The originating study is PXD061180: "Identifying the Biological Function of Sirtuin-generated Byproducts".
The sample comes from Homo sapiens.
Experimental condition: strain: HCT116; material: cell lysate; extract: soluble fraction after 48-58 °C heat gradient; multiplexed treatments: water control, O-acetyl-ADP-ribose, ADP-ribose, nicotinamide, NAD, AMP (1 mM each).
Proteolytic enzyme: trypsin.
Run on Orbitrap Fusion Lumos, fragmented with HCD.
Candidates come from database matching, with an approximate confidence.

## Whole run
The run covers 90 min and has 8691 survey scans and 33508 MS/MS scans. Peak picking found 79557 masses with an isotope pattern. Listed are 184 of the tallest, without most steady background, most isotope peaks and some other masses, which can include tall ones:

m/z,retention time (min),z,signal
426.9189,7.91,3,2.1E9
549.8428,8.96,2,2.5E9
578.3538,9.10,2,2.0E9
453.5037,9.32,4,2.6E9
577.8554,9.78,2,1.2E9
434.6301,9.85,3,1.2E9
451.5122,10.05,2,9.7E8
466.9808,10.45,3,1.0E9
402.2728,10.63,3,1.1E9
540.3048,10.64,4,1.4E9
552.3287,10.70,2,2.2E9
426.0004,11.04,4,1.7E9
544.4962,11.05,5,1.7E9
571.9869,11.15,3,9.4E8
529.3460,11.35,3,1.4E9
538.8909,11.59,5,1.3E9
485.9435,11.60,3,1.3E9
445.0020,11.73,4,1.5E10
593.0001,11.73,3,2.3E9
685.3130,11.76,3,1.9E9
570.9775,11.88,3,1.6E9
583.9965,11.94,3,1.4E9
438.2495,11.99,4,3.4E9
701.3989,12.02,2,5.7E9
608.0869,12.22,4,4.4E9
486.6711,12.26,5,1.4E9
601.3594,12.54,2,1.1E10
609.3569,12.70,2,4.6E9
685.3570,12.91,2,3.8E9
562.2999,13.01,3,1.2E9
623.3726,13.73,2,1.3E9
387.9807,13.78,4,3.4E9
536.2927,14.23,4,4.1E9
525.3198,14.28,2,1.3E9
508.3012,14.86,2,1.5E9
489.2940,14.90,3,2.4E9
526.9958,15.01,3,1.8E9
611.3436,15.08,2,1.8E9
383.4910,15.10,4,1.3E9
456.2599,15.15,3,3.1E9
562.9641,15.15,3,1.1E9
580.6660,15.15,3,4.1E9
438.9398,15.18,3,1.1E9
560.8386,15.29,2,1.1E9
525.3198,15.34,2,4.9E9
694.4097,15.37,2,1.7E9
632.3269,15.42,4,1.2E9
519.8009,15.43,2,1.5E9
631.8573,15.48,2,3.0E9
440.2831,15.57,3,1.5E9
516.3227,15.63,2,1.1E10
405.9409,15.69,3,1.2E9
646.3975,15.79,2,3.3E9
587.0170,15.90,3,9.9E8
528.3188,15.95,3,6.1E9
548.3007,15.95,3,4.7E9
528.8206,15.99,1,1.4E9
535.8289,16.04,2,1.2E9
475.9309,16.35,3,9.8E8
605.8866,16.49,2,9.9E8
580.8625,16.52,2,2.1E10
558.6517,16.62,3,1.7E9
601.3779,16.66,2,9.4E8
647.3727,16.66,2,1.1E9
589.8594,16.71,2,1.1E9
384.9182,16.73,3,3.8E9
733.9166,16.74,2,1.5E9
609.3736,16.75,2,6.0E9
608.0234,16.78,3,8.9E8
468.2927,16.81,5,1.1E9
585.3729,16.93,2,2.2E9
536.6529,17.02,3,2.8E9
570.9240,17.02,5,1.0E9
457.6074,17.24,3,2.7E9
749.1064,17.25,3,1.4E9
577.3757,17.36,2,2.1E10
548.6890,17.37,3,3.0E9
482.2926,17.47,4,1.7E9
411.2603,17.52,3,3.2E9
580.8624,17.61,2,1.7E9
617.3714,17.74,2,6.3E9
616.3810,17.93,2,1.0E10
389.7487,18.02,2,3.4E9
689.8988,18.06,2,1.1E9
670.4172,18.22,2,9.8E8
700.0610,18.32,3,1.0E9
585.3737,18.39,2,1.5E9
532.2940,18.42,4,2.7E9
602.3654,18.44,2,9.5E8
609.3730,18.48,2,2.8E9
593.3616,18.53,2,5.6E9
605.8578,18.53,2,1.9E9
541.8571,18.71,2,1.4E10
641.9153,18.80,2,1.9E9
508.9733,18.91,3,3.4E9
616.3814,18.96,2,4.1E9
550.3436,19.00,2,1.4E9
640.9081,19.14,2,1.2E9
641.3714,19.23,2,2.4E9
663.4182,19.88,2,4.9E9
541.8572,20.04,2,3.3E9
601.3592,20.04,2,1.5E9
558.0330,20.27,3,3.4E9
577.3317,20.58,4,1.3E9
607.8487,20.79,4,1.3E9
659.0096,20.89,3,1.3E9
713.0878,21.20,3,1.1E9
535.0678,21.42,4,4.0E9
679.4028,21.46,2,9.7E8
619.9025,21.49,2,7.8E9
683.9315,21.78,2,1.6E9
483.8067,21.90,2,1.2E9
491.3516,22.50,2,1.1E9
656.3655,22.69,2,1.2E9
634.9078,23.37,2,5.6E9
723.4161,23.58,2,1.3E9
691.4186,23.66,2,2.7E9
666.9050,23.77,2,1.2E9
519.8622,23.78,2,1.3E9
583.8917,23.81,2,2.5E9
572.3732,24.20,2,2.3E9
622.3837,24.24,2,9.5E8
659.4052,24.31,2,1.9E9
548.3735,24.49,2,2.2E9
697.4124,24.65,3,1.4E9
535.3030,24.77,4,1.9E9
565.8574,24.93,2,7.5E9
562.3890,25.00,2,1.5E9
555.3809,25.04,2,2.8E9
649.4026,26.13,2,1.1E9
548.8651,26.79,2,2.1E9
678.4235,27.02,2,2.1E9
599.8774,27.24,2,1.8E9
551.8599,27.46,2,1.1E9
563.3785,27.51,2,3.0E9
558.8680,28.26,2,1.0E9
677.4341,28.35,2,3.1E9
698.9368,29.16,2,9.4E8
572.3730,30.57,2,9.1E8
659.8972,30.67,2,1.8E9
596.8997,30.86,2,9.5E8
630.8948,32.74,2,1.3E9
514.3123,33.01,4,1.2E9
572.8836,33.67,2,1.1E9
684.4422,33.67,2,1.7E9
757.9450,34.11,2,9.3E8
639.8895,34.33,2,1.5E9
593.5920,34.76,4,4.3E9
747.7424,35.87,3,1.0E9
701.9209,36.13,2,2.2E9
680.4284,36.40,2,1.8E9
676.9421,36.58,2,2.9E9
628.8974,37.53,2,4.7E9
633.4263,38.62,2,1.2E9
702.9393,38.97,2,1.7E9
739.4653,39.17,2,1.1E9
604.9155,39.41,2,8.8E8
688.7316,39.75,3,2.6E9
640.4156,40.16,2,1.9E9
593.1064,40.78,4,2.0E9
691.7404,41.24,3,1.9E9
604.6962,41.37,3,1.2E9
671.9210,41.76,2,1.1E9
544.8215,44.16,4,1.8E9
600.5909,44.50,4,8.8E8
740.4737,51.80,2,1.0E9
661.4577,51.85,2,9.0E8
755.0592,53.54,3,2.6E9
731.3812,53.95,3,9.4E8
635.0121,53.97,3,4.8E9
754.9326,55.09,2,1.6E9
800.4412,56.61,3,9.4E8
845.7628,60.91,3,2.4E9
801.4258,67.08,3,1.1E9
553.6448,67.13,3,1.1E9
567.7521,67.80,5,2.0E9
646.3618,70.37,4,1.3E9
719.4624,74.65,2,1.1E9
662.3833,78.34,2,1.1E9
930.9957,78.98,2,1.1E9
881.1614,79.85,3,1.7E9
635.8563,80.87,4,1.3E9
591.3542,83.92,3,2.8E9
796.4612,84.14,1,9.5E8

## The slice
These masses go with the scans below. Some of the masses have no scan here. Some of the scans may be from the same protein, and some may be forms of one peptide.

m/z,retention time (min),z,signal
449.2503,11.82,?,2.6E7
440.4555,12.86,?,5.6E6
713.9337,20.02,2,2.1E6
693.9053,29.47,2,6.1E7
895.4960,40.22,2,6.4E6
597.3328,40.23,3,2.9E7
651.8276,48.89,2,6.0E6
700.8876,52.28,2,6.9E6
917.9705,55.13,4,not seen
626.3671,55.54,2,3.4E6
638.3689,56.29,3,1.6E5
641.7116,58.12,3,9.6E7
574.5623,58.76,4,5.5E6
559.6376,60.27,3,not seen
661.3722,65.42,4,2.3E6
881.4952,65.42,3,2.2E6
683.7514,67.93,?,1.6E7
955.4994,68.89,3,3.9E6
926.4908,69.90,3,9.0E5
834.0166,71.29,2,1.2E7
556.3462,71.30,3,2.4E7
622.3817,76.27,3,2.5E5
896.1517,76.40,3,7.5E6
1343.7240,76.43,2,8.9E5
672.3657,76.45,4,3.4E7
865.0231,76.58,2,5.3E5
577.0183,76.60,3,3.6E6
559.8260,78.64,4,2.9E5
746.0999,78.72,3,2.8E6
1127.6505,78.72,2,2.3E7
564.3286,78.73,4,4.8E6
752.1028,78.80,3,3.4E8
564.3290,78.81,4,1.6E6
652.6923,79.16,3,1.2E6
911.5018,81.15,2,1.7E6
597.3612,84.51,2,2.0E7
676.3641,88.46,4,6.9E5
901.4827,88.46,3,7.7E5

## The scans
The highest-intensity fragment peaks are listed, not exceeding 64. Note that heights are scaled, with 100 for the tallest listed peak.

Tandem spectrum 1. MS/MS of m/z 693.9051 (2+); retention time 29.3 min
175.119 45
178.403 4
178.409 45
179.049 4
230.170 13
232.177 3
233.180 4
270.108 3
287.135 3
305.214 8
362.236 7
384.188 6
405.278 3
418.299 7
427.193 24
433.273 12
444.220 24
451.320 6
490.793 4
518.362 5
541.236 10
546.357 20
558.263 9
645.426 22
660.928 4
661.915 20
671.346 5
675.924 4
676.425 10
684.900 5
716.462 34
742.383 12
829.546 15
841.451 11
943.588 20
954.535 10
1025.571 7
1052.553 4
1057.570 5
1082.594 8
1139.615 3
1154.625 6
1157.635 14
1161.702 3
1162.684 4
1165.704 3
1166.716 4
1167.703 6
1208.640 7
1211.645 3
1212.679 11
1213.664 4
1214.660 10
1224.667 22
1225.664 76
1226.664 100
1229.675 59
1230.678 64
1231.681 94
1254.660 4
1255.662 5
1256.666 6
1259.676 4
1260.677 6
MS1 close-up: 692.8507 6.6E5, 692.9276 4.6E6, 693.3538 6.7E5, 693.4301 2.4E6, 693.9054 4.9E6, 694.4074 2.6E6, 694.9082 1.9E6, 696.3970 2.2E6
Peak annotations:
175.119  y1
444.220  y4
558.263  y5
671.346  y6
742.383  y7
841.451  y8
954.535  y9
1025.571  y10
362.236  b1
433.273  b2
546.357  b3
645.426  b4
716.462  b5
829.546  b6
943.588  b7
1212.679  b10
427.193  y4-NH3
541.236  y5-NH3
405.278  a2
518.362  a3
684.900  prec-H2O 2+
270.108  int(PGD)
305.214  cleaved tag
Candidate peptides:
1. (tmtpro)-GALVAINPGDR (near certain, 99%)
From: Thiopurine S-methyltransferase (TPMT, P51580)

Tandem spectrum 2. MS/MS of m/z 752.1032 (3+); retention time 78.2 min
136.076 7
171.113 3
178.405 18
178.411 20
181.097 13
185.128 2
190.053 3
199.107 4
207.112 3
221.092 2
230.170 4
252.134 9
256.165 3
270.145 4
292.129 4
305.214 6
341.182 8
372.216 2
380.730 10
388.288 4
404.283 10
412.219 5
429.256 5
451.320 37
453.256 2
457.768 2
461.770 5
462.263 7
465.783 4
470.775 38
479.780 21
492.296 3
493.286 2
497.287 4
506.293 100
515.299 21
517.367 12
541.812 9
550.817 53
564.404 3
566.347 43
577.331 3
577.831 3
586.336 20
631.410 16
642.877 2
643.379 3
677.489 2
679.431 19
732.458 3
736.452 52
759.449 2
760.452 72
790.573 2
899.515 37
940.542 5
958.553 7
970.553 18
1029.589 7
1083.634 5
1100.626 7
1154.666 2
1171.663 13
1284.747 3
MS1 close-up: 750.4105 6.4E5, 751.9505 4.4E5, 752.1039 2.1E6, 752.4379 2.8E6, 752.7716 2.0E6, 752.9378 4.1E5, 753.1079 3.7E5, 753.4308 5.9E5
Peak annotations:
451.320  y1
566.347  y2
679.431  y3
736.452  y4
899.515  y5
970.553  y6
1083.634  y7
1154.666  y8
404.283  b1
517.367  b2
631.410  b3
760.452  b4
958.553  b6
1029.589  b7
1100.626  b8
1171.663  b9
1284.747  b10
940.542  b6-H2O
732.458  a4
171.113  int(GL)
181.097  int(PT-H2O)
185.128  int(AL)
199.107  int(PT)
221.092  int(YG)
252.134  int(PTA-H2O)
256.165  int(AAL)
270.145  int(PTA)
292.129  int(AYG)
341.182  int(PTAA)
412.219  int(PTAAA)
136.076  imm(Y)
305.214  cleaved tag
Candidate peptides:
1. (tmtpro)-VINEPTAAALAYGLDK(tmtpro) (near certain, 99%)
From: Stress-70 protein, mitochondrial (HSPA9, P38646)

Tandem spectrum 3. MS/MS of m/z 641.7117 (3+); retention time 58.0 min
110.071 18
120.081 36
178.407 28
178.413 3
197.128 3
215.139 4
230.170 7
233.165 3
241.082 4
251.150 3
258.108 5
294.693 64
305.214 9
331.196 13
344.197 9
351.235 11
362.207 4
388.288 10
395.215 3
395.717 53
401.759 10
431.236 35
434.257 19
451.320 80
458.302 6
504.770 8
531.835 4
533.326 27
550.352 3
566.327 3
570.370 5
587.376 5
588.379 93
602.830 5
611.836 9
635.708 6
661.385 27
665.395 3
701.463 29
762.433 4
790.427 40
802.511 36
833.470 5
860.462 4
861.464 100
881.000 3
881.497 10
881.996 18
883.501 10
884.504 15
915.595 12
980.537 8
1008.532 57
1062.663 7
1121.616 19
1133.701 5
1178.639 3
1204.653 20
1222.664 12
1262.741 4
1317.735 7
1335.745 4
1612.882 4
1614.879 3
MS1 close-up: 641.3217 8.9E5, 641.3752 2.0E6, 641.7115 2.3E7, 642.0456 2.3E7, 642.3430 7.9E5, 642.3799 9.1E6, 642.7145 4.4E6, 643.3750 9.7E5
Peak annotations:
451.320  y1
588.379  y2
294.693  y2 2+
701.463  y3
351.235  y3 2+
802.511  y4
401.759  y4 2+
915.595  y5
458.302  y5 2+
1062.663  y6
531.835  y6 2+
1133.701  y7
1262.741  y8
434.257  b1
533.326  b2
661.385  b3
790.427  b4
861.464  b5
1008.532  b6
1121.616  b7
1222.664  b8
1335.745  b9
570.370  y2-H2O
1204.653  b8-H2O
1317.735  b9-H2O
762.433  a4
833.470  a5
980.537  a6
635.708  prec-H2O 3+
197.128  int(LT-H2O)
215.139  int(LT)
251.150  int(LH)
258.108  int(QE)
344.197  int(FLT-H2O)
362.207  int(FLT)
110.071  imm(H)
120.081  imm(F)
305.214  cleaved tag
Candidate peptides:
1. (tmtpro)-EVQEAFLTLHK(tmtpro) (near certain, 99%)
From: Alpha-ketoglutarate-dependent dioxygenase FTO (FTO, Q9C0B1)

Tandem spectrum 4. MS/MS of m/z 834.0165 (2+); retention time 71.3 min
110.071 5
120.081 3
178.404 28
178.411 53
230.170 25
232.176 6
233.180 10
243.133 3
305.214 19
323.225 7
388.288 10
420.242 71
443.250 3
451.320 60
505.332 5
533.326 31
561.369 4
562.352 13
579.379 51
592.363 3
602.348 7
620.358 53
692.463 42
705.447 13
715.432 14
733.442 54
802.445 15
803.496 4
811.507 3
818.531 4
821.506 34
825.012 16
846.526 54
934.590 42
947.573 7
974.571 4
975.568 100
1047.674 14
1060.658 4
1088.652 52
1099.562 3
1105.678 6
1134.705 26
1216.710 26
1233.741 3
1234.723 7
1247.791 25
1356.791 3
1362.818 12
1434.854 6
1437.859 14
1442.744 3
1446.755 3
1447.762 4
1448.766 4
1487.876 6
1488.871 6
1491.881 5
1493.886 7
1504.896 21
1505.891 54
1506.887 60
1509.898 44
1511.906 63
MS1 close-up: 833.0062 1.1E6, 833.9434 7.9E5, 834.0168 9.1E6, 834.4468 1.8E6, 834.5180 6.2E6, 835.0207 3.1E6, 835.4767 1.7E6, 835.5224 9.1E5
Peak annotations:
451.320  y1
579.379  y2
692.463  y3
821.506  y4
934.590  y5
1047.674  y6
1134.705  y7
1247.791  y8
420.242  b1
533.326  b2
620.358  b3
733.442  b4
846.526  b5
975.568  b6
1088.652  b7
1216.710  b8
561.369  y2-H2O
562.352  y2-NH3
803.496  y4-H2O
602.348  b3-H2O
715.432  b4-H2O
505.332  a2
592.363  a3
705.447  a4
818.531  a5
947.573  a6
1060.658  a7
825.012  prec-H2O 2+
243.133  int(LE)
443.250  int(SILE)
305.214  cleaved tag
Candidate peptides:
1. (tmtpro)-DISILEIQK(tmtpro) (near certain, 99%)
From: Stress-70 protein, mitochondrial (HSPA9, P38646)

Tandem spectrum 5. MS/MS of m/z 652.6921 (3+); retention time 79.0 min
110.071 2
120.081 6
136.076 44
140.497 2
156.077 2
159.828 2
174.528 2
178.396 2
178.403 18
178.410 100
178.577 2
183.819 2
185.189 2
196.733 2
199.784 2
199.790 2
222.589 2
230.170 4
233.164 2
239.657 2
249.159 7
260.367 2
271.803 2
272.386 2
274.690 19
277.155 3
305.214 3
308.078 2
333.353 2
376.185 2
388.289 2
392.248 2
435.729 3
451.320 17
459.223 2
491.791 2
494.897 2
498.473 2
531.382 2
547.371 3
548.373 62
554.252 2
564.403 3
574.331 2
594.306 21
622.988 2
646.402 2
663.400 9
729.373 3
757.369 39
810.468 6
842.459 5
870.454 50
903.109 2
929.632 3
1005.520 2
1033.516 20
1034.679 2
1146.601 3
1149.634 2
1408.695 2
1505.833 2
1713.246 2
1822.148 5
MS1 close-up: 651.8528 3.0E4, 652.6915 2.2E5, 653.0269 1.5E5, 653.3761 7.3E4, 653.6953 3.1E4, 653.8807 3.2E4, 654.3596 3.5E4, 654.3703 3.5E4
Peak annotations:
451.320  y1
548.373  y2
274.690  y2 2+
663.400  y3
810.468  y4
392.248  b1
594.306  b3
757.369  b4
870.454  b5
1033.516  b6
1146.601  b7
1408.695  b9
729.373  a4
842.459  a5
1005.520  a6
249.159  int(YI-CO)
277.155  int(YI)
376.185  int(LFD)
120.081  imm(F)
136.076  imm(Y)
305.214  cleaved tag
Candidate peptides:
1. (tmtpro)-SSDYIYLFDPK(tmtpro) (near certain, 99%)
From: DDB1- and CUL4-associated factor 6 (DCAF6, Q58WW2)

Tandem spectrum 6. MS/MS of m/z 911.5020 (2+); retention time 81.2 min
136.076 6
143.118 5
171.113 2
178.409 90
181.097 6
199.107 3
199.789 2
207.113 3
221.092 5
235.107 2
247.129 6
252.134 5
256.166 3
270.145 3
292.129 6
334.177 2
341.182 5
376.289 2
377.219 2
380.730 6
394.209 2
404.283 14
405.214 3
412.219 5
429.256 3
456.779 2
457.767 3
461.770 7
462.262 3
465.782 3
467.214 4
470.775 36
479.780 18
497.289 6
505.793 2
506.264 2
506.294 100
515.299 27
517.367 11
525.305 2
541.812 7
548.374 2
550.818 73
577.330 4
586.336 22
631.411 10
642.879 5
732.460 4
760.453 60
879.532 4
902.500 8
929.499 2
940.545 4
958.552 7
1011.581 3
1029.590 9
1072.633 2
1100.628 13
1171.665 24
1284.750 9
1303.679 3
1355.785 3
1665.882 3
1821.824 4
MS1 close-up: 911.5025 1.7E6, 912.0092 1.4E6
Against scan 2, this peptide measures about 432.30 Da lighter. Shared peaks include scan 2's b2, b3, b4, b6, b7, b8, b9 and b10. Moved by the same mass: that scan's y3 to 247.129 (y2 here), y5 to 467.214 (y4 here).
Peak annotations:
247.129  y2
467.214  y4
404.283  b1
517.367  b2
631.411  b3
760.453  b4
958.552  b6
1029.590  b7
1100.628  b8
1171.665  b9
1284.750  b10
1355.785  b11
940.545  b6-H2O
1011.581  b7-H2O
376.289  a1
732.460  a4
1072.633  a8
902.500  prec-H2O 2+
252.134  int(PTA-H2O)
256.166  int(AAL)
270.145  int(PTA)
292.129  int(AYG)
334.177  int(YGL)
341.182  int(PTAA)
405.214  int(LAYG)
412.219  int(PTAAA)
525.305  int(PTAAAL)
136.076  imm(Y)
Candidate peptides:
1. (tmtpro)-VINEPTAAALAYGLD (near certain, 99%)
From: Stress-70 protein, mitochondrial (HSPA9, P38646)

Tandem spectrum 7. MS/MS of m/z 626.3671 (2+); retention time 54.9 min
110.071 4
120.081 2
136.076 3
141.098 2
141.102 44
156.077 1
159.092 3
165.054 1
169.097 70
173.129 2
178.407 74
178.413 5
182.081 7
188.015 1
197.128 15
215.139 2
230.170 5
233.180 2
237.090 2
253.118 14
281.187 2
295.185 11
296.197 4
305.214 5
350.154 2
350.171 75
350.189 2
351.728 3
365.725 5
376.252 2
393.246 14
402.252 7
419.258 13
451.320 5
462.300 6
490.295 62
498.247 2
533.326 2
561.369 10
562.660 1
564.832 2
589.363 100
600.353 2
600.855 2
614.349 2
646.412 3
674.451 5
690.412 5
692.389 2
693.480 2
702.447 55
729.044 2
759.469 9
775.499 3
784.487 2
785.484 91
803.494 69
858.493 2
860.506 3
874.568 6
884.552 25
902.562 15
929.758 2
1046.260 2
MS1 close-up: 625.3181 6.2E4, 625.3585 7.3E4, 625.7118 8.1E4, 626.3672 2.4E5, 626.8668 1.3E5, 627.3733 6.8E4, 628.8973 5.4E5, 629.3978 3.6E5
Peak annotations:
182.081  y1
253.118  y2
350.171  y3
419.258  b1
490.295  b2
589.363  b3
702.447  b4
803.494  b5
902.562  b6
785.484  b5-H2O
884.552  b6-H2O
462.300  a2
561.369  a3
674.451  a4
775.499  a5
874.568  a6
141.102  int(PA-CO)
169.097  int(PA)
197.128  int(VP)
215.139  int(IT)
136.076  imm(Y)
305.214  cleaved tag
Candidate peptides:
1. (tmtpro)-NAVITVPAY (near certain, 99%)
From: Stress-70 protein, mitochondrial (HSPA9, P38646) (or a close relative)

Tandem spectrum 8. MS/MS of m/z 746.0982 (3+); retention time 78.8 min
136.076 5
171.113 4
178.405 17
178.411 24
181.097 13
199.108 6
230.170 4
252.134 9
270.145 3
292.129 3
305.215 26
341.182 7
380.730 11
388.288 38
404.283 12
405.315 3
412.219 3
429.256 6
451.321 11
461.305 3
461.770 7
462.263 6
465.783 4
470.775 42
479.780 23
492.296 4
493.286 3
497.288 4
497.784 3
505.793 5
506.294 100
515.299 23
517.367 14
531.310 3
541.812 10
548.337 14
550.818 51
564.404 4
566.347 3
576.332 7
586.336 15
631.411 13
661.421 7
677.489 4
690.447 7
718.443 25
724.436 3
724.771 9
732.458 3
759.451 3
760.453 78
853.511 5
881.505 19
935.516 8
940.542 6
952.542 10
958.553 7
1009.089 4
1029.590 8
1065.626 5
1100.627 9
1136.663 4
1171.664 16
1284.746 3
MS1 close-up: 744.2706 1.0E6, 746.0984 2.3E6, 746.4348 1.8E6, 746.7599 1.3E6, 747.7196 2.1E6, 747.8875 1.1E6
Against scan 2, the neutral mass is about 18.01 Da lighter. Shared peaks include scan 2's b3, b4, b6, b7, b8, b9, b10 and y1. Moved by the same mass: that scan's y2 to 548.337, y3 to 661.421, y4 to 718.443, y5 to 881.505, y6 to 952.542.
Peak annotations:
451.321  y1
548.337  y2
661.421  y3
718.443  y4
881.505  y5
952.542  y6
1065.626  y7
1136.663  y8
404.283  b1
517.367  b2
631.411  b3
760.453  b4
958.553  b6
1029.590  b7
1100.627  b8
1171.664  b9
1284.746  b10
531.310  y2-NH3
935.516  y6-NH3
940.542  b6-H2O
732.458  a4
252.134  int(PTA-H2O)
270.145  int(PTA)
292.129  int(AYG)
341.182  int(PTAA)
412.219  int(PTAAA)
136.076  imm(Y)
305.215  cleaved tag
Candidate peptides:
1. (tmtpro)-VINEPTAAALAYGLD(-h2o)K(tmtpro) (very likely, 90%)
From: Stress-70 protein, mitochondrial (HSPA9, P38646)

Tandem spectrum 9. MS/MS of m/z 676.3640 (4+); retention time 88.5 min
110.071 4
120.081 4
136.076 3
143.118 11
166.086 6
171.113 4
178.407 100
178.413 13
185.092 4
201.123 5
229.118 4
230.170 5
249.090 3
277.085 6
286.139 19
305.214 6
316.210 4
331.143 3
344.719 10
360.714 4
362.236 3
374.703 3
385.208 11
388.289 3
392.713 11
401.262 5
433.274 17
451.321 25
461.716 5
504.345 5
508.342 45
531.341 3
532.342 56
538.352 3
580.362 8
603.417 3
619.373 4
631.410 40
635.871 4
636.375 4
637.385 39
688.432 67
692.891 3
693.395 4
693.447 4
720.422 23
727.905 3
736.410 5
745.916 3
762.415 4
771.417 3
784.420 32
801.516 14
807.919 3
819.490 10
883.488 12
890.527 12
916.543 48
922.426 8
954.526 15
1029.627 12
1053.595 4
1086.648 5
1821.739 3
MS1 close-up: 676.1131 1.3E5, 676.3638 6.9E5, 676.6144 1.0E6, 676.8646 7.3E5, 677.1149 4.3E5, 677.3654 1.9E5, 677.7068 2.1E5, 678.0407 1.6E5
Peak annotations:
451.321  y1
508.342  y2
637.385  y3
784.420  y4
392.713  y4 2+
883.488  y5
954.526  y6
1053.595  y7
362.236  b1
433.274  b2
532.342  b3
631.410  b4
688.432  b5
801.516  b6
916.543  b7
1029.627  b8
1086.648  b9
619.373  y3-H2O
720.422  y4-CH4SO
360.714  y4-CH4SO 2+
819.490  y5-CH4SO
890.527  y6-CH4SO
504.345  a3
603.417  a4
143.118  int(AV-CO)
171.113  int(AV)
201.123  int(ID-CO)
229.118  int(ID)
249.090  int(M(ox)E-CO)
277.085  int(M(ox)E)
286.139  int(GID)
331.143  int(C(cam)VA)
385.208  int(VGID)
305.214  cleaved tag
Candidate peptides:
1. (tmtpro)-GAVVGIDLGTTNSC(cam)VAVM(ox)EGK(tmtpro) (near certain, 99%)
From: Stress-70 protein, mitochondrial (HSPA9, P38646)

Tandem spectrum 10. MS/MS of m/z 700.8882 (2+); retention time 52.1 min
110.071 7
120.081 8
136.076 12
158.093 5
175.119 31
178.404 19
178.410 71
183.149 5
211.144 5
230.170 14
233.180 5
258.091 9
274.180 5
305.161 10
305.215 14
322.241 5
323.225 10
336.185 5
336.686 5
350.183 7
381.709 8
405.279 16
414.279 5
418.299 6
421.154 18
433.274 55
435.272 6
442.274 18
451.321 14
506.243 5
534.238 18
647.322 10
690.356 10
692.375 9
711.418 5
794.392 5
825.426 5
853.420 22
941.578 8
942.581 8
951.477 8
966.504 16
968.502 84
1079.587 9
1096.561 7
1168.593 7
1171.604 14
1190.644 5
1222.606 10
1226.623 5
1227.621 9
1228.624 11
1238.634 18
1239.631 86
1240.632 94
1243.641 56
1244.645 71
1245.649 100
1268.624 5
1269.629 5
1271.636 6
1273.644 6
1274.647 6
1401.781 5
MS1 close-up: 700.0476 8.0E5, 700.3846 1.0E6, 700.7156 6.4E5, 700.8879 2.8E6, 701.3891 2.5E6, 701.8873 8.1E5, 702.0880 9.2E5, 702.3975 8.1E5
Peak annotations:
175.119  y1
435.272  y3
711.418  y5
968.502  y7
433.274  b1
690.356  b3
853.420  b4
966.504  b5
1079.587  b6
158.093  y1-NH3
305.161  y2-NH3
951.477  y7-NH3
405.279  a1
825.426  a4
692.375  prec-NH3 2+
421.154  int(PC(cam)Y)
534.238  int(PC(cam)YI)
647.322  int(PC(cam)YIL)
794.392  int(PC(cam)YILF)
120.081  imm(F)
136.076  imm(Y)
305.215  cleaved tag
Candidate peptides:
1. (tmtpro)-QPC(cam)YILFR (near certain, 98%)
From: Twinfilin-1 (TWF1, Q12792)

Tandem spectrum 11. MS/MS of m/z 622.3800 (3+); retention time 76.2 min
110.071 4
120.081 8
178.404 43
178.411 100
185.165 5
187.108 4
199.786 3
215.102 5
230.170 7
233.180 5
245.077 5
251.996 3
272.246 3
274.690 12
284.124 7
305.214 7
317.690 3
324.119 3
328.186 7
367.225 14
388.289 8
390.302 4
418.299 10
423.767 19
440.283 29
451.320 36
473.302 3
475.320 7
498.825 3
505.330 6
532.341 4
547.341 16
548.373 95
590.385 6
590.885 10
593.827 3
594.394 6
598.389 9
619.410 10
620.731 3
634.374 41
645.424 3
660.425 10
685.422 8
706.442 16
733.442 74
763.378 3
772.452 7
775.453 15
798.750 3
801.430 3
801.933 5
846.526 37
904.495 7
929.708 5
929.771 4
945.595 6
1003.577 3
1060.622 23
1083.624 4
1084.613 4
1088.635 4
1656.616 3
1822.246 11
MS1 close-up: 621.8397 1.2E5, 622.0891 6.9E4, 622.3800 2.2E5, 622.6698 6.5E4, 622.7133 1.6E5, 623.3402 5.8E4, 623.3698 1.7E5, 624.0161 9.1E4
Peak annotations:
451.320  y1
548.373  y2
274.690  y2 2+
619.410  y3
706.442  y4
505.330  b2
634.374  b3
733.442  b4
846.526  b5
945.595  b6
1060.622  b7
187.108  int(VS)
215.102  int(VD)
328.186  int(LVD)
305.214  cleaved tag
Candidate peptides:
1. (tmtpro)-SIEVLVDVSAPK(tmtpro) (near certain, 99%)
From: Protein AHNAK2 (AHNAK2, Q8IVF2)

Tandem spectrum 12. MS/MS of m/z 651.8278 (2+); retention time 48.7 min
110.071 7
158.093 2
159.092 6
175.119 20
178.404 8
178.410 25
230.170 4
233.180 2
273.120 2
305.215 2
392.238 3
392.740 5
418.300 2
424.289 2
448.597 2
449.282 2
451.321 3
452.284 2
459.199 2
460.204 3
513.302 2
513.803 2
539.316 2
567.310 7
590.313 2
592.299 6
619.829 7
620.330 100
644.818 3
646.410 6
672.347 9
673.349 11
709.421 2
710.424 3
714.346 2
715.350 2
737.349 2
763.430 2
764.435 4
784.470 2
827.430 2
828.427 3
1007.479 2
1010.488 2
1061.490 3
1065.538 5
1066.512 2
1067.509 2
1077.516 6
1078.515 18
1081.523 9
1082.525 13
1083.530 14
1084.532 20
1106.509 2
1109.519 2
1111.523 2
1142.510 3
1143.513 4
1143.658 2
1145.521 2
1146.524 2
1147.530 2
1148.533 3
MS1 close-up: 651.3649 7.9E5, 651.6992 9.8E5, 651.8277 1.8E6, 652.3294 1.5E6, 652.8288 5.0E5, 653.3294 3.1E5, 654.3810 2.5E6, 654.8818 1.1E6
Peak annotations:
175.119  y1
452.284  b1
567.310  b2
714.346  b3
827.430  b4
158.093  y1-NH3
273.120  y2-NH3
459.199  y3-NH3
672.347  y5-CH4SO
763.430  b4-CH4SO
424.289  a1
539.316  a2
619.829  prec-CH4SO 2+
159.092  imm(W)
305.215  cleaved tag
Candidate peptides:
1. (tmtpro)-FDM(ox)IWDR (very likely, 90%)
From: Thiopurine S-methyltransferase (TPMT, P51580)

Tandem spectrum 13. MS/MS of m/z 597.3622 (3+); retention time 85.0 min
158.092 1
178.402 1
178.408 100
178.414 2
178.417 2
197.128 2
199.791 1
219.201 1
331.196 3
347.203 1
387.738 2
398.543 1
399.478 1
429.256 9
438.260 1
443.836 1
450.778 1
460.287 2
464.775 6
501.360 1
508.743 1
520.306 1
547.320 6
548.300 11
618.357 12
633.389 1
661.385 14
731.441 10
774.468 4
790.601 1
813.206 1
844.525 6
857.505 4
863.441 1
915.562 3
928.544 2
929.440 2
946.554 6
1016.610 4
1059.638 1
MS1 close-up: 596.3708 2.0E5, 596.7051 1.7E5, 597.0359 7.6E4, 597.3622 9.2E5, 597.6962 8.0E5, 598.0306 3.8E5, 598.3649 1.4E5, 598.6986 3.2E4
Peak annotations:
347.203  y3
460.287  y4
547.320  y5
618.357  y6
731.441  y7
844.525  y8
915.562  y9
1016.610  y10
548.300  b2
661.385  b3
774.468  b4
946.554  b6
1059.638  b7
158.092  y1-NH3
857.505  b5-H2O
928.544  b6-H2O
520.306  a2
633.389  a3
Candidate peptides:
1. (tmtpro)-NEILTAILASLTAR (near certain, 99%)
From: Alpha-ketoglutarate-dependent dioxygenase FTO (FTO, Q9C0B1)

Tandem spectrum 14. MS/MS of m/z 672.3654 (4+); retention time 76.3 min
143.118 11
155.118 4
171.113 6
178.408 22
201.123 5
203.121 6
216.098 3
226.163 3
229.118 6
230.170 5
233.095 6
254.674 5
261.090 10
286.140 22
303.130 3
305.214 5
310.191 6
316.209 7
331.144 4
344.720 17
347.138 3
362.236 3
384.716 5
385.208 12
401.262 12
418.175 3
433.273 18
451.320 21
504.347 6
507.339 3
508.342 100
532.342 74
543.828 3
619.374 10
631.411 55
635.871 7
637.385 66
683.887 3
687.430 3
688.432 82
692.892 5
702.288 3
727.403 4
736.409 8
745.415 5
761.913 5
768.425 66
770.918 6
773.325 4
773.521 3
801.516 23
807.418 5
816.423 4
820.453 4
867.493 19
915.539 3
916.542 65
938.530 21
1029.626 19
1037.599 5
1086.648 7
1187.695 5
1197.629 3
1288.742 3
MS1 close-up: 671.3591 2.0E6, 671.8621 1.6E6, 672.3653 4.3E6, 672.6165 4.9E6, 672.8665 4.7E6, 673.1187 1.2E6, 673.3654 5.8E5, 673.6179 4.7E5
Relative to scan 9, the neutral mass is about 15.99 Da lighter. The peaks in common include that scan's b5, b6, b7, b8, b9, y1, y2 and y3. Shifted by that mass, divided by the ion's charge: scan 9's y4 to 768.425, y4 2+ to 384.716, y5 to 867.493, y6 to 938.530, y7 to 1037.599.
Peak annotations:
451.320  y1
226.163  y1 2+
508.342  y2
254.674  y2 2+
637.385  y3
768.425  y4
384.716  y4 2+
867.493  y5
938.530  y6
1037.599  y7
1197.629  y8
362.236  b1
433.273  b2
532.342  b3
631.411  b4
688.432  b5
801.516  b6
916.542  b7
1029.626  b8
1086.648  b9
1187.695  b10
1288.742  b11
619.374  y3-H2O
310.191  y3-H2O 2+
504.347  a3
773.521  a6
143.118  int(AV-CO)
171.113  int(AV)
201.123  int(ID-CO)
216.098  int(TN)
229.118  int(ID)
233.095  int(ME-CO)
261.090  int(ME)
286.140  int(GID)
303.130  int(TNS)
331.144  int(C(cam)VA)
347.138  int(SC(cam)V)
385.208  int(VGID)
418.175  int(SC(cam)VA)
305.214  cleaved tag
Candidate peptides:
1. (tmtpro)-GAVVGIDLGTTNSC(cam)VAVMEGK(tmtpro) (near certain, 99%)
From: Stress-70 protein, mitochondrial (HSPA9, P38646)

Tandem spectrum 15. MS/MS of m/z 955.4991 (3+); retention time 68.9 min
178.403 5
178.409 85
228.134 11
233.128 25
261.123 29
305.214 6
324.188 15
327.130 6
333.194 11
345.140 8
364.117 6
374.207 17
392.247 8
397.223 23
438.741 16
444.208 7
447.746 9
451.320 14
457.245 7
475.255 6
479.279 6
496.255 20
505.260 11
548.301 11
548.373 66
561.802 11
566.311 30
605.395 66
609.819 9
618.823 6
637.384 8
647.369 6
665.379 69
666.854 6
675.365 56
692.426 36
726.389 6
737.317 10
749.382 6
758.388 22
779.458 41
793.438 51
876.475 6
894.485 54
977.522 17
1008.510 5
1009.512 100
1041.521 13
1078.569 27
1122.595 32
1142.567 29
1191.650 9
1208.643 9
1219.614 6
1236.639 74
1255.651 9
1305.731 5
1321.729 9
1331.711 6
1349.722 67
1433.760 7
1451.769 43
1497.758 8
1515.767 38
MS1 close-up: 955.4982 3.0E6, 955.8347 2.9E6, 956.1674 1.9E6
Peak annotations:
451.320  y1
548.373  y2
605.395  y3
692.426  y4
779.458  y5
447.746  y6 2+
1041.521  y7
1142.567  y8
1255.651  y9
1515.767  y11
758.388  y11 2+
392.247  b1
479.279  b2
566.311  b3
665.379  b4
793.438  b5
894.485  b6
1009.512  b7
1122.595  b8
1236.639  b9
1349.722  b10
438.741  y6-H2O 2+
977.522  y7-CH4SO
1078.569  y8-CH4SO
1191.650  y9-CH4SO
1451.769  y11-CH4SO
1497.758  y11-H2O
726.389  y11-CH4SO 2+
749.382  y11-H2O 2+
548.301  b3-H2O
647.369  b4-H2O
876.475  b6-H2O
1219.614  b9-NH3
1331.711  b10-H2O
637.384  a4
1208.643  a9
1321.729  a10
228.134  int(VQ)
233.128  int(PY-CO)
261.123  int(PY)
327.130  int(QTD-H2O)
345.140  int(QTD)
364.117  int(TM(ox)D)
374.207  int(LPY)
444.208  int(VQTD)
475.255  int(PYLT)
737.317  int(PYLTM(ox)D)
305.214  cleaved tag
Candidate peptides:
1. (tmtpro)-SSSVQTDINLPYLTM(ox)DSSGPK(tmtpro) (near certain, 99%)
From: Stress-70 protein, mitochondrial (HSPA9, P38646)

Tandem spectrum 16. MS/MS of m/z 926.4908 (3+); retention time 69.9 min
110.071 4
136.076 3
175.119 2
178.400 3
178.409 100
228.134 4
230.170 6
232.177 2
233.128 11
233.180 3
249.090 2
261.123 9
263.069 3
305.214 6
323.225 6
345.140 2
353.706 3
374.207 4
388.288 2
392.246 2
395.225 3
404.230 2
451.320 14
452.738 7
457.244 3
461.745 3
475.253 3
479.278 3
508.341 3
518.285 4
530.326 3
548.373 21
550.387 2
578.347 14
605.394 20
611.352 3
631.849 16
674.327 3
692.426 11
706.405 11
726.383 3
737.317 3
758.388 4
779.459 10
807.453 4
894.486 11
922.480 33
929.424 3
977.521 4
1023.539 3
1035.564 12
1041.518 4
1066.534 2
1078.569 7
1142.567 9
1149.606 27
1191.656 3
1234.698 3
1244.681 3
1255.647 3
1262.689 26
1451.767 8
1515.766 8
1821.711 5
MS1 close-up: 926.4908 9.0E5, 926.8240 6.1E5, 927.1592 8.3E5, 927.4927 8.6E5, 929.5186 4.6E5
Relative to scan 15, this peptide measures about 87.02 Da lighter. Shared peaks include that scan's y3, y4, y5, y7, y8, y9, y11 and y11 2+. Shifted by that mass: that scan's b4 to 578.347 (b3 here), b5 to 706.405 (b4 here), b6 to 807.453 (b5 here), b7 to 922.480 (b6 here), b8 to 1035.564 (b7 here).
Peak annotations:
451.320  y1
548.373  y2
605.394  y3
692.426  y4
779.459  y5
894.486  y6
1041.518  y7
1142.567  y8
1255.647  y9
1515.766  y11
758.388  y11 2+
392.246  b1
479.278  b2
578.347  b3
706.405  b4
807.453  b5
922.480  b6
1035.564  b7
1149.606  b8
1262.689  b9
977.521  y7-CH4SO
1078.569  y8-CH4SO
1191.656  y9-CH4SO
1451.767  y11-CH4SO
1244.681  b9-H2O
1234.698  a9
228.134  int(VQ)
233.128  int(PY-CO)
249.090  int(TM(ox))
261.123  int(PY)
263.069  int(M(ox)D)
345.140  int(QTD)
374.207  int(LPY)
475.253  int(PYLT)
737.317  int(PYLTM(ox)D)
136.076  imm(Y)
305.214  cleaved tag
Candidate peptides:
1. (tmtpro)-SSVQTDINLPYLTM(ox)DSSGPK(tmtpro) (near certain, 99%)
From: Stress-70 protein, mitochondrial (HSPA9, P38646)

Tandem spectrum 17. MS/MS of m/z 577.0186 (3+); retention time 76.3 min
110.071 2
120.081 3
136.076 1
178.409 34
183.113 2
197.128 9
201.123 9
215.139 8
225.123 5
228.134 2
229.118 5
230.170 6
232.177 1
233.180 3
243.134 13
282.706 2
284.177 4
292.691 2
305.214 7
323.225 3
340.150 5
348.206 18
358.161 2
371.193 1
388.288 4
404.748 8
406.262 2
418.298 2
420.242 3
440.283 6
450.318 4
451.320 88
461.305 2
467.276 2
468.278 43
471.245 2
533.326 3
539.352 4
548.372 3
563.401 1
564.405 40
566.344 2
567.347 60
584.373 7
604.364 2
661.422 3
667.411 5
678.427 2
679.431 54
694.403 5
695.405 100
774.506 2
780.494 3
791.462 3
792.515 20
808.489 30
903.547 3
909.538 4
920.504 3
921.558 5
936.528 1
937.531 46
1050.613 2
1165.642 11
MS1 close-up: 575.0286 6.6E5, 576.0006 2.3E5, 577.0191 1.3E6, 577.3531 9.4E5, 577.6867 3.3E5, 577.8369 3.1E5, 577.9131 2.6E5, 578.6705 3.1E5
Peak annotations:
451.320  y1
564.405  y2
282.706  y2 2+
679.431  y3
792.515  y4
921.558  y5
468.278  b1
567.347  b2
695.405  b3
808.489  b4
937.531  b5
1050.613  b6
1165.642  b7
661.422  y3-H2O
774.506  y4-H2O
903.547  y5-H2O
791.462  b4-NH3
920.504  b5-NH3
440.283  a1
539.352  a2
667.411  a3
780.494  a4
909.538  a5
201.123  int(ID-CO)
215.139  int(LE-CO)
225.123  int(LE-H2O)
228.134  int(VQ)
229.118  int(ID)
243.134  int(LE)
340.150  int(EID-H2O)
358.161  int(EID)
371.193  int(QLE)
471.245  int(LEID)
136.076  imm(Y)
305.214  cleaved tag
Candidate peptides:
1. (tmtpro)-YVQLEIDIK(tmtpro) (near certain, 99%)
From: Twinfilin-1 (TWF1, Q12792)

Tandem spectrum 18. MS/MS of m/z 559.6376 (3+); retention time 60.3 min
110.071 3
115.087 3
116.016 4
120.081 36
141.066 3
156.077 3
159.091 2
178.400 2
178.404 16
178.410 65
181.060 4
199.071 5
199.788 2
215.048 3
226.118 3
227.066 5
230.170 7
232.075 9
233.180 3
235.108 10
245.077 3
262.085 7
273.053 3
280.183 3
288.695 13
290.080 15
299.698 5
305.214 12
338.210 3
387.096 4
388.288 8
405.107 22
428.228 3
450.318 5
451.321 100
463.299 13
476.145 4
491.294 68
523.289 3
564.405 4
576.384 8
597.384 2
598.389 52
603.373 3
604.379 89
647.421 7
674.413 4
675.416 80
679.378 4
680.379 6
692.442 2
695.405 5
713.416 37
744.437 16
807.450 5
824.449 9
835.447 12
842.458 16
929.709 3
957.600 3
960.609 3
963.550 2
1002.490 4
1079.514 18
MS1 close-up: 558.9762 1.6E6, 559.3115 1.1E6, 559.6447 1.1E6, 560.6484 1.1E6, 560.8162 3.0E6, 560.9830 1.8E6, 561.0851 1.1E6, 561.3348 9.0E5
Peak annotations:
451.321  y1
598.389  y2
299.698  y2 2+
713.416  y3
842.458  y4
1002.490  y5
491.294  b1
604.379  b2
675.416  b3
835.447  b4
1079.514  b6
695.405  y3-H2O
824.449  y4-H2O
463.299  a1
576.384  a2
647.421  a3
807.450  a4
227.066  int(ED-H2O)
232.075  int(AC(cam))
245.077  int(ED)
262.085  int(C(cam)E-CO)
290.080  int(C(cam)E)
387.096  int(C(cam)ED-H2O)
405.107  int(C(cam)ED)
476.145  int(AC(cam)ED)
120.081  imm(F)
159.091  imm(W)
305.214  cleaved tag
Candidate peptides:
1. (tmtpro)-WLAC(cam)EDFK(tmtpro) (toss-up, 50%)
2. (tmtpro)-WIAC(cam)EDFK(tmtpro) (toss-up, 50%)
From: Regulator of G-protein signaling 10 (RGS10, O43665) (or a close relative)

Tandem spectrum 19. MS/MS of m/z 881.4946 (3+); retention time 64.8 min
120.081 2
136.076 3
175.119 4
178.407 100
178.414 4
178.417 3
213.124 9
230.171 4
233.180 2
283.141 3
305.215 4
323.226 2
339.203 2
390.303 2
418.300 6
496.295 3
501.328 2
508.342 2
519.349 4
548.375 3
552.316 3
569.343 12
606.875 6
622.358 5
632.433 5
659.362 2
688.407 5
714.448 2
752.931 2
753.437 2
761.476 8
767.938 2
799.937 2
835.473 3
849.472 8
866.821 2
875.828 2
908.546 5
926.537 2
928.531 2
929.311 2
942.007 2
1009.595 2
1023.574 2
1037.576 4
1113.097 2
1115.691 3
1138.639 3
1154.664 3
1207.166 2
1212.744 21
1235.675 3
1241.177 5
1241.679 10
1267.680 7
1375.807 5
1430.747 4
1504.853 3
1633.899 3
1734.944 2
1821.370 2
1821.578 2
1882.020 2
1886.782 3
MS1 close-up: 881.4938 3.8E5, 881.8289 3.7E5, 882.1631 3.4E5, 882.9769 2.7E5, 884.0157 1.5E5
Peak annotations:
175.119  y1
569.343  y5
501.328  y6 2+
1115.691  y7
1212.744  y8
606.875  y8 2+
1375.807  y9
688.407  y9 2+
1504.853  y10
752.931  y10 2+
1633.899  y11
1734.944  y12
1882.020  y13
1113.097  y16 2+
418.300  b1
519.349  b2
632.433  b3
761.476  b4
908.546  b5
1009.595  b6
1138.639  b7
1267.680  b8
1430.747  b9
1037.576  b12 2+
552.316  y5-NH3
390.303  a1
875.828  prec-NH3 3+
120.081  imm(F)
136.076  imm(Y)
305.215  cleaved tag
753.437  y10 2+ isotope
Candidate peptides:
1. (tmtpro)-LTIEFTEEYPNK(tmtpro)PPTVR (near certain, 99%)
From: Ubiquitin-conjugating enzyme E2 A (UBE2A, P49459)

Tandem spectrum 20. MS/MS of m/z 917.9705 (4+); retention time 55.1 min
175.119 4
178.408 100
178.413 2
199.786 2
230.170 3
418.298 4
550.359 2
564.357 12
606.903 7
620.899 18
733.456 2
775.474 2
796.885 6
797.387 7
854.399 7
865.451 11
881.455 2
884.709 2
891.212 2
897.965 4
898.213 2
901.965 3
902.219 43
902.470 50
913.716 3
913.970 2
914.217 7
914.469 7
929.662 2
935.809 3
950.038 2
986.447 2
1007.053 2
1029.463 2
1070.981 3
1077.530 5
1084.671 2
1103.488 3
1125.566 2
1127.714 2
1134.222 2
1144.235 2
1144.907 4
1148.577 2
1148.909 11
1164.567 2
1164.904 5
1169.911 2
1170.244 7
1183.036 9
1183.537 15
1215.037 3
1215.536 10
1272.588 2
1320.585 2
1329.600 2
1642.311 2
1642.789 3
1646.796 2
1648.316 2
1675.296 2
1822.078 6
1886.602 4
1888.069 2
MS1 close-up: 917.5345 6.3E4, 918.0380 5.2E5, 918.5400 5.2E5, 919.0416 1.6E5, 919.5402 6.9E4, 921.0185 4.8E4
Peak annotations:
175.119  y1
865.451  y7
1077.530  y9
796.885  y13 2+
854.399  y14 2+
1215.037  y20 2+
418.298  b1
1127.714  b4
564.357  b4 2+
620.899  b5 2+
733.456  b7 2+
1183.036  y20-CH4SO 2+
901.965  prec-CH4SO 4+
913.716  prec-NH3 4+
797.387  y13 2+ isotope
913.970  prec-NH3 4+ isotope
914.217  prec-NH3 4+ 2nd isotope
914.469  prec-NH3 4+ 3rd isotope
1183.537  y20-CH4SO 2+ isotope
Candidate peptides:
1. (tmtpro)-LYK(tmtpro)NIPQM(ox)SFDDTEREPDQTFSLNR (very likely, 90%)
From: PITH domain-containing protein 1 (PITHD1, Q9GZP4)

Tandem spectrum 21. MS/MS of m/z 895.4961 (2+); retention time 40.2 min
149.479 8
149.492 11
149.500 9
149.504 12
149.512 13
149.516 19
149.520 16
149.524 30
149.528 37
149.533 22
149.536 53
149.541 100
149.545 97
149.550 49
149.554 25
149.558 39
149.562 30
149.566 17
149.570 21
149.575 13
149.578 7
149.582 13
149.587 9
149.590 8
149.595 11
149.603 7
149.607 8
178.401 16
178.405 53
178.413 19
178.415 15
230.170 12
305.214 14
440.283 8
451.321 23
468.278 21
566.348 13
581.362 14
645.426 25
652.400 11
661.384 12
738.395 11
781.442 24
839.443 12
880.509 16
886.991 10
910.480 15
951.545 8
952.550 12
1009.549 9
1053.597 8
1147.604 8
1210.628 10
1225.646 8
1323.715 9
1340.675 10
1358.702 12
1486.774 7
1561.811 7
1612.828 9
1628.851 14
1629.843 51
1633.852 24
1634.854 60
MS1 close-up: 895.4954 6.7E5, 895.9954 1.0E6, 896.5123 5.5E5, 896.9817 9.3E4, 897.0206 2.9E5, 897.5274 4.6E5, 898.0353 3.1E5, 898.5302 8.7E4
Peak annotations:
451.321  y1
566.348  y2
738.395  y4
839.443  y5
910.480  y6
1009.549  y7
468.278  b1
581.362  b2
652.400  b3
781.442  b4
880.509  b5
951.545  b6
440.283  a1
886.991  prec-NH3 2+
305.214  cleaved tag
Candidate peptides:
1. (tmtpro)-YLAEVATGDDK(tmtpro) (near certain, 99%)
From: 14-3-3 protein sigma (SFN, P31947)

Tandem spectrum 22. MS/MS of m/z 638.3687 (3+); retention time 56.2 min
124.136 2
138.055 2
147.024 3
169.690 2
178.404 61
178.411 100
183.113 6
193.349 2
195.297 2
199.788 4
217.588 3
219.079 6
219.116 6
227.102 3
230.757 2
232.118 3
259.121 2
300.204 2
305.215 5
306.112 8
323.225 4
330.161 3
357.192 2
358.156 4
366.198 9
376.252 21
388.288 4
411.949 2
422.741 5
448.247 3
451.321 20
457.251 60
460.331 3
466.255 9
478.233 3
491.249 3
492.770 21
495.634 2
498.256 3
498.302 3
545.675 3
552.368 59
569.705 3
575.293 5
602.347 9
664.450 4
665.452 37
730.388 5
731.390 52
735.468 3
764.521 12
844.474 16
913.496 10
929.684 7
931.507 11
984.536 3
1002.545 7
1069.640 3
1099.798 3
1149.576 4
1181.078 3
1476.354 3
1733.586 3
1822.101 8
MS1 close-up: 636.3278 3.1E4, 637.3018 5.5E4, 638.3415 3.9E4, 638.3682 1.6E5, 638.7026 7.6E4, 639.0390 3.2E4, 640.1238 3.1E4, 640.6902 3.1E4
Peak annotations:
451.321  y1
552.368  y2
665.452  y3
764.521  y4
376.252  b1
602.347  b3
731.390  b4
844.474  b5
931.507  b6
1002.545  b7
1149.576  b8
913.496  b6-H2O
984.536  b7-H2O
306.112  int(SAM(ox))
305.215  cleaved tag
Candidate peptides:
1. (tmtpro)-APEEISAM(ox)VLTK(tmtpro) (near certain, 99%)
From: Endoplasmic reticulum chaperone BiP (HSPA5, P11021)

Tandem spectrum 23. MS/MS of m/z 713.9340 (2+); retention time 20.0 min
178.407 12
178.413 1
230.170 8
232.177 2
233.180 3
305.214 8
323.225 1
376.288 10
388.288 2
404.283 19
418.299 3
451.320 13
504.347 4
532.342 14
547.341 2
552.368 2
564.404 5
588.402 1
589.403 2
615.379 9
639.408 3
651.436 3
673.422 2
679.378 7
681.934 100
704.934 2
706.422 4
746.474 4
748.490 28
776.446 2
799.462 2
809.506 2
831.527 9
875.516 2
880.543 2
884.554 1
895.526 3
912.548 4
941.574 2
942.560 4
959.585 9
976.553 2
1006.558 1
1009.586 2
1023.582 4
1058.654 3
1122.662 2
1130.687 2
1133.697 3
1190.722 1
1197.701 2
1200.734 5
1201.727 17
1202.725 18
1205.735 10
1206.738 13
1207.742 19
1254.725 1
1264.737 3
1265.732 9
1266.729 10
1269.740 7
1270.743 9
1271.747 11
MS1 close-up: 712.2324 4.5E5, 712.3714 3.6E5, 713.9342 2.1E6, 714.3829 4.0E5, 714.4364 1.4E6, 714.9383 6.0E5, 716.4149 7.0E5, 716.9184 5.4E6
Peak annotations:
451.320  y1
564.404  y2
651.436  y3
748.490  y4
895.526  y5
1023.582  y6
404.283  b1
532.342  b2
679.378  b3
976.553  b6
831.527  y5-CH4SO
959.585  y6-CH4SO
1006.558  y6-NH3
615.379  b3-CH4SO
799.462  b5-CH4SO
912.548  b6-CH4SO
376.288  a1
504.347  a2
681.934  prec-CH4SO 2+
704.934  prec-H2O 2+
305.214  cleaved tag
Candidate peptides:
1. (tmtpro)-VQM(ox)PSLK(tmtpro) (near certain, 99%)
From: Protein AHNAK2 (AHNAK2, Q8IVF2)

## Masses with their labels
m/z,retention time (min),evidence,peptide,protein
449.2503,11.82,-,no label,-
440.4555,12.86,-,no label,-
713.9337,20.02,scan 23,(tmtpro)-VQM(ox)PSLK(tmtpro),AHNAK2
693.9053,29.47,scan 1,(tmtpro)-GALVAINPGDR,TPMT
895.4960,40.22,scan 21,(tmtpro)-YLAEVATGDDK(tmtpro),SFN
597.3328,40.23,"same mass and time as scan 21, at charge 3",(tmtpro)-YLAEVATGDDK(tmtpro),SFN
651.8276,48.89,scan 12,(tmtpro)-FDM(ox)IWDR,TPMT
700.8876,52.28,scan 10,(tmtpro)-QPC(cam)YILFR,TWF1
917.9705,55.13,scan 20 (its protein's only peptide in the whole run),(tmtpro)-LYK(tmtpro)NIPQM(ox)SFDDTEREPDQTFSLNR,PITHD1 (rests on one peptide)
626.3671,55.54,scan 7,(tmtpro)-NAVITVPAY,HSPA9 (or a close relative)
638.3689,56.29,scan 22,(tmtpro)-APEEISAM(ox)VLTK(tmtpro),HSPA5
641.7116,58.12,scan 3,(tmtpro)-EVQEAFLTLHK(tmtpro),FTO
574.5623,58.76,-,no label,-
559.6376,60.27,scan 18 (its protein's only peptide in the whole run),(tmtpro)-WLAC(cam)EDFK(tmtpro) (I or L uncertain),RGS10 (or a close relative) (rests on one peptide)
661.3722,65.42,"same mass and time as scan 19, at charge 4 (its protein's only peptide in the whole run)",(tmtpro)-LTIEFTEEYPNK(tmtpro)PPTVR,UBE2A (rests on one peptide)
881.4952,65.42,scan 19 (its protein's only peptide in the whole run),(tmtpro)-LTIEFTEEYPNK(tmtpro)PPTVR,UBE2A (rests on one peptide)
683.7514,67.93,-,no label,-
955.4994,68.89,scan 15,(tmtpro)-SSSVQTDINLPYLTM(ox)DSSGPK(tmtpro),HSPA9
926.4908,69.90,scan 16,(tmtpro)-SSVQTDINLPYLTM(ox)DSSGPK(tmtpro),HSPA9
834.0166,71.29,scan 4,(tmtpro)-DISILEIQK(tmtpro),HSPA9
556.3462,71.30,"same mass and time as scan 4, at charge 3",(tmtpro)-DISILEIQK(tmtpro),HSPA9
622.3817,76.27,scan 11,(tmtpro)-SIEVLVDVSAPK(tmtpro),AHNAK2
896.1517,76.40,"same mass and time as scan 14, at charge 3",(tmtpro)-GAVVGIDLGTTNSC(cam)VAVMEGK(tmtpro),HSPA9
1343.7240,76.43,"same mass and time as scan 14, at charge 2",(tmtpro)-GAVVGIDLGTTNSC(cam)VAVMEGK(tmtpro),HSPA9
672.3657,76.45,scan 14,(tmtpro)-GAVVGIDLGTTNSC(cam)VAVMEGK(tmtpro),HSPA9
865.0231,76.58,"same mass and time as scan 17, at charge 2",(tmtpro)-YVQLEIDIK(tmtpro),TWF1
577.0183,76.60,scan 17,(tmtpro)-YVQLEIDIK(tmtpro),TWF1
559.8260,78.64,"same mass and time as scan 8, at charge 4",(tmtpro)-VINEPTAAALAYGLD(-h2o)K(tmtpro),HSPA9
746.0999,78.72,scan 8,(tmtpro)-VINEPTAAALAYGLD(-h2o)K(tmtpro),HSPA9
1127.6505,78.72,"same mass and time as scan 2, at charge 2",(tmtpro)-VINEPTAAALAYGLDK(tmtpro),HSPA9
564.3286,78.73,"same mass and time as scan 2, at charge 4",(tmtpro)-VINEPTAAALAYGLDK(tmtpro),HSPA9
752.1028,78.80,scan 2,(tmtpro)-VINEPTAAALAYGLDK(tmtpro),HSPA9
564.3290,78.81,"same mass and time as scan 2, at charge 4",(tmtpro)-VINEPTAAALAYGLDK(tmtpro),HSPA9
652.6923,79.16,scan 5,(tmtpro)-SSDYIYLFDPK(tmtpro),DCAF6
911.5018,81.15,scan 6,(tmtpro)-VINEPTAAALAYGLD,HSPA9
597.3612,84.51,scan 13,(tmtpro)-NEILTAILASLTAR,FTO
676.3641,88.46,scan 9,(tmtpro)-GAVVGIDLGTTNSC(cam)VAVM(ox)EGK(tmtpro),HSPA9
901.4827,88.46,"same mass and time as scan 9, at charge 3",(tmtpro)-GAVVGIDLGTTNSC(cam)VAVM(ox)EGK(tmtpro),HSPA9

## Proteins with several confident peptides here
- Scans 1 and 12: 2 peptides of Thiopurine S-methyltransferase (TPMT, P51580). These scans cover residues 146-163 of its 245 residues.
- Scans 2, 4, 6, 7, 8, 9, 14, 15 and 16: 7 peptides of Stress-70 protein, mitochondrial (HSPA9, P38646). These scans cover residues 53-73, 188-196, 219-234, 251-259 and 320-340 of its 679 residues. 1 of the peptides could also come from a close relative.
- Scans 3 and 13: 2 peptides of Alpha-ketoglutarate-dependent dioxygenase FTO (FTO, Q9C0B1). These scans cover residues 64-74 and 432-445 of its 505 residues.
- Scans 10 and 17: 2 peptides of Twinfilin-1 (TWF1, Q12792). These scans cover residues 65-72 and 200-208 of its 350 residues.
- Scans 11 and 23: 2 peptides of Protein AHNAK2 (AHNAK2, Q8IVF2). These scans cover residues 1249-1255 and 3161-3172 of its 5795 residues.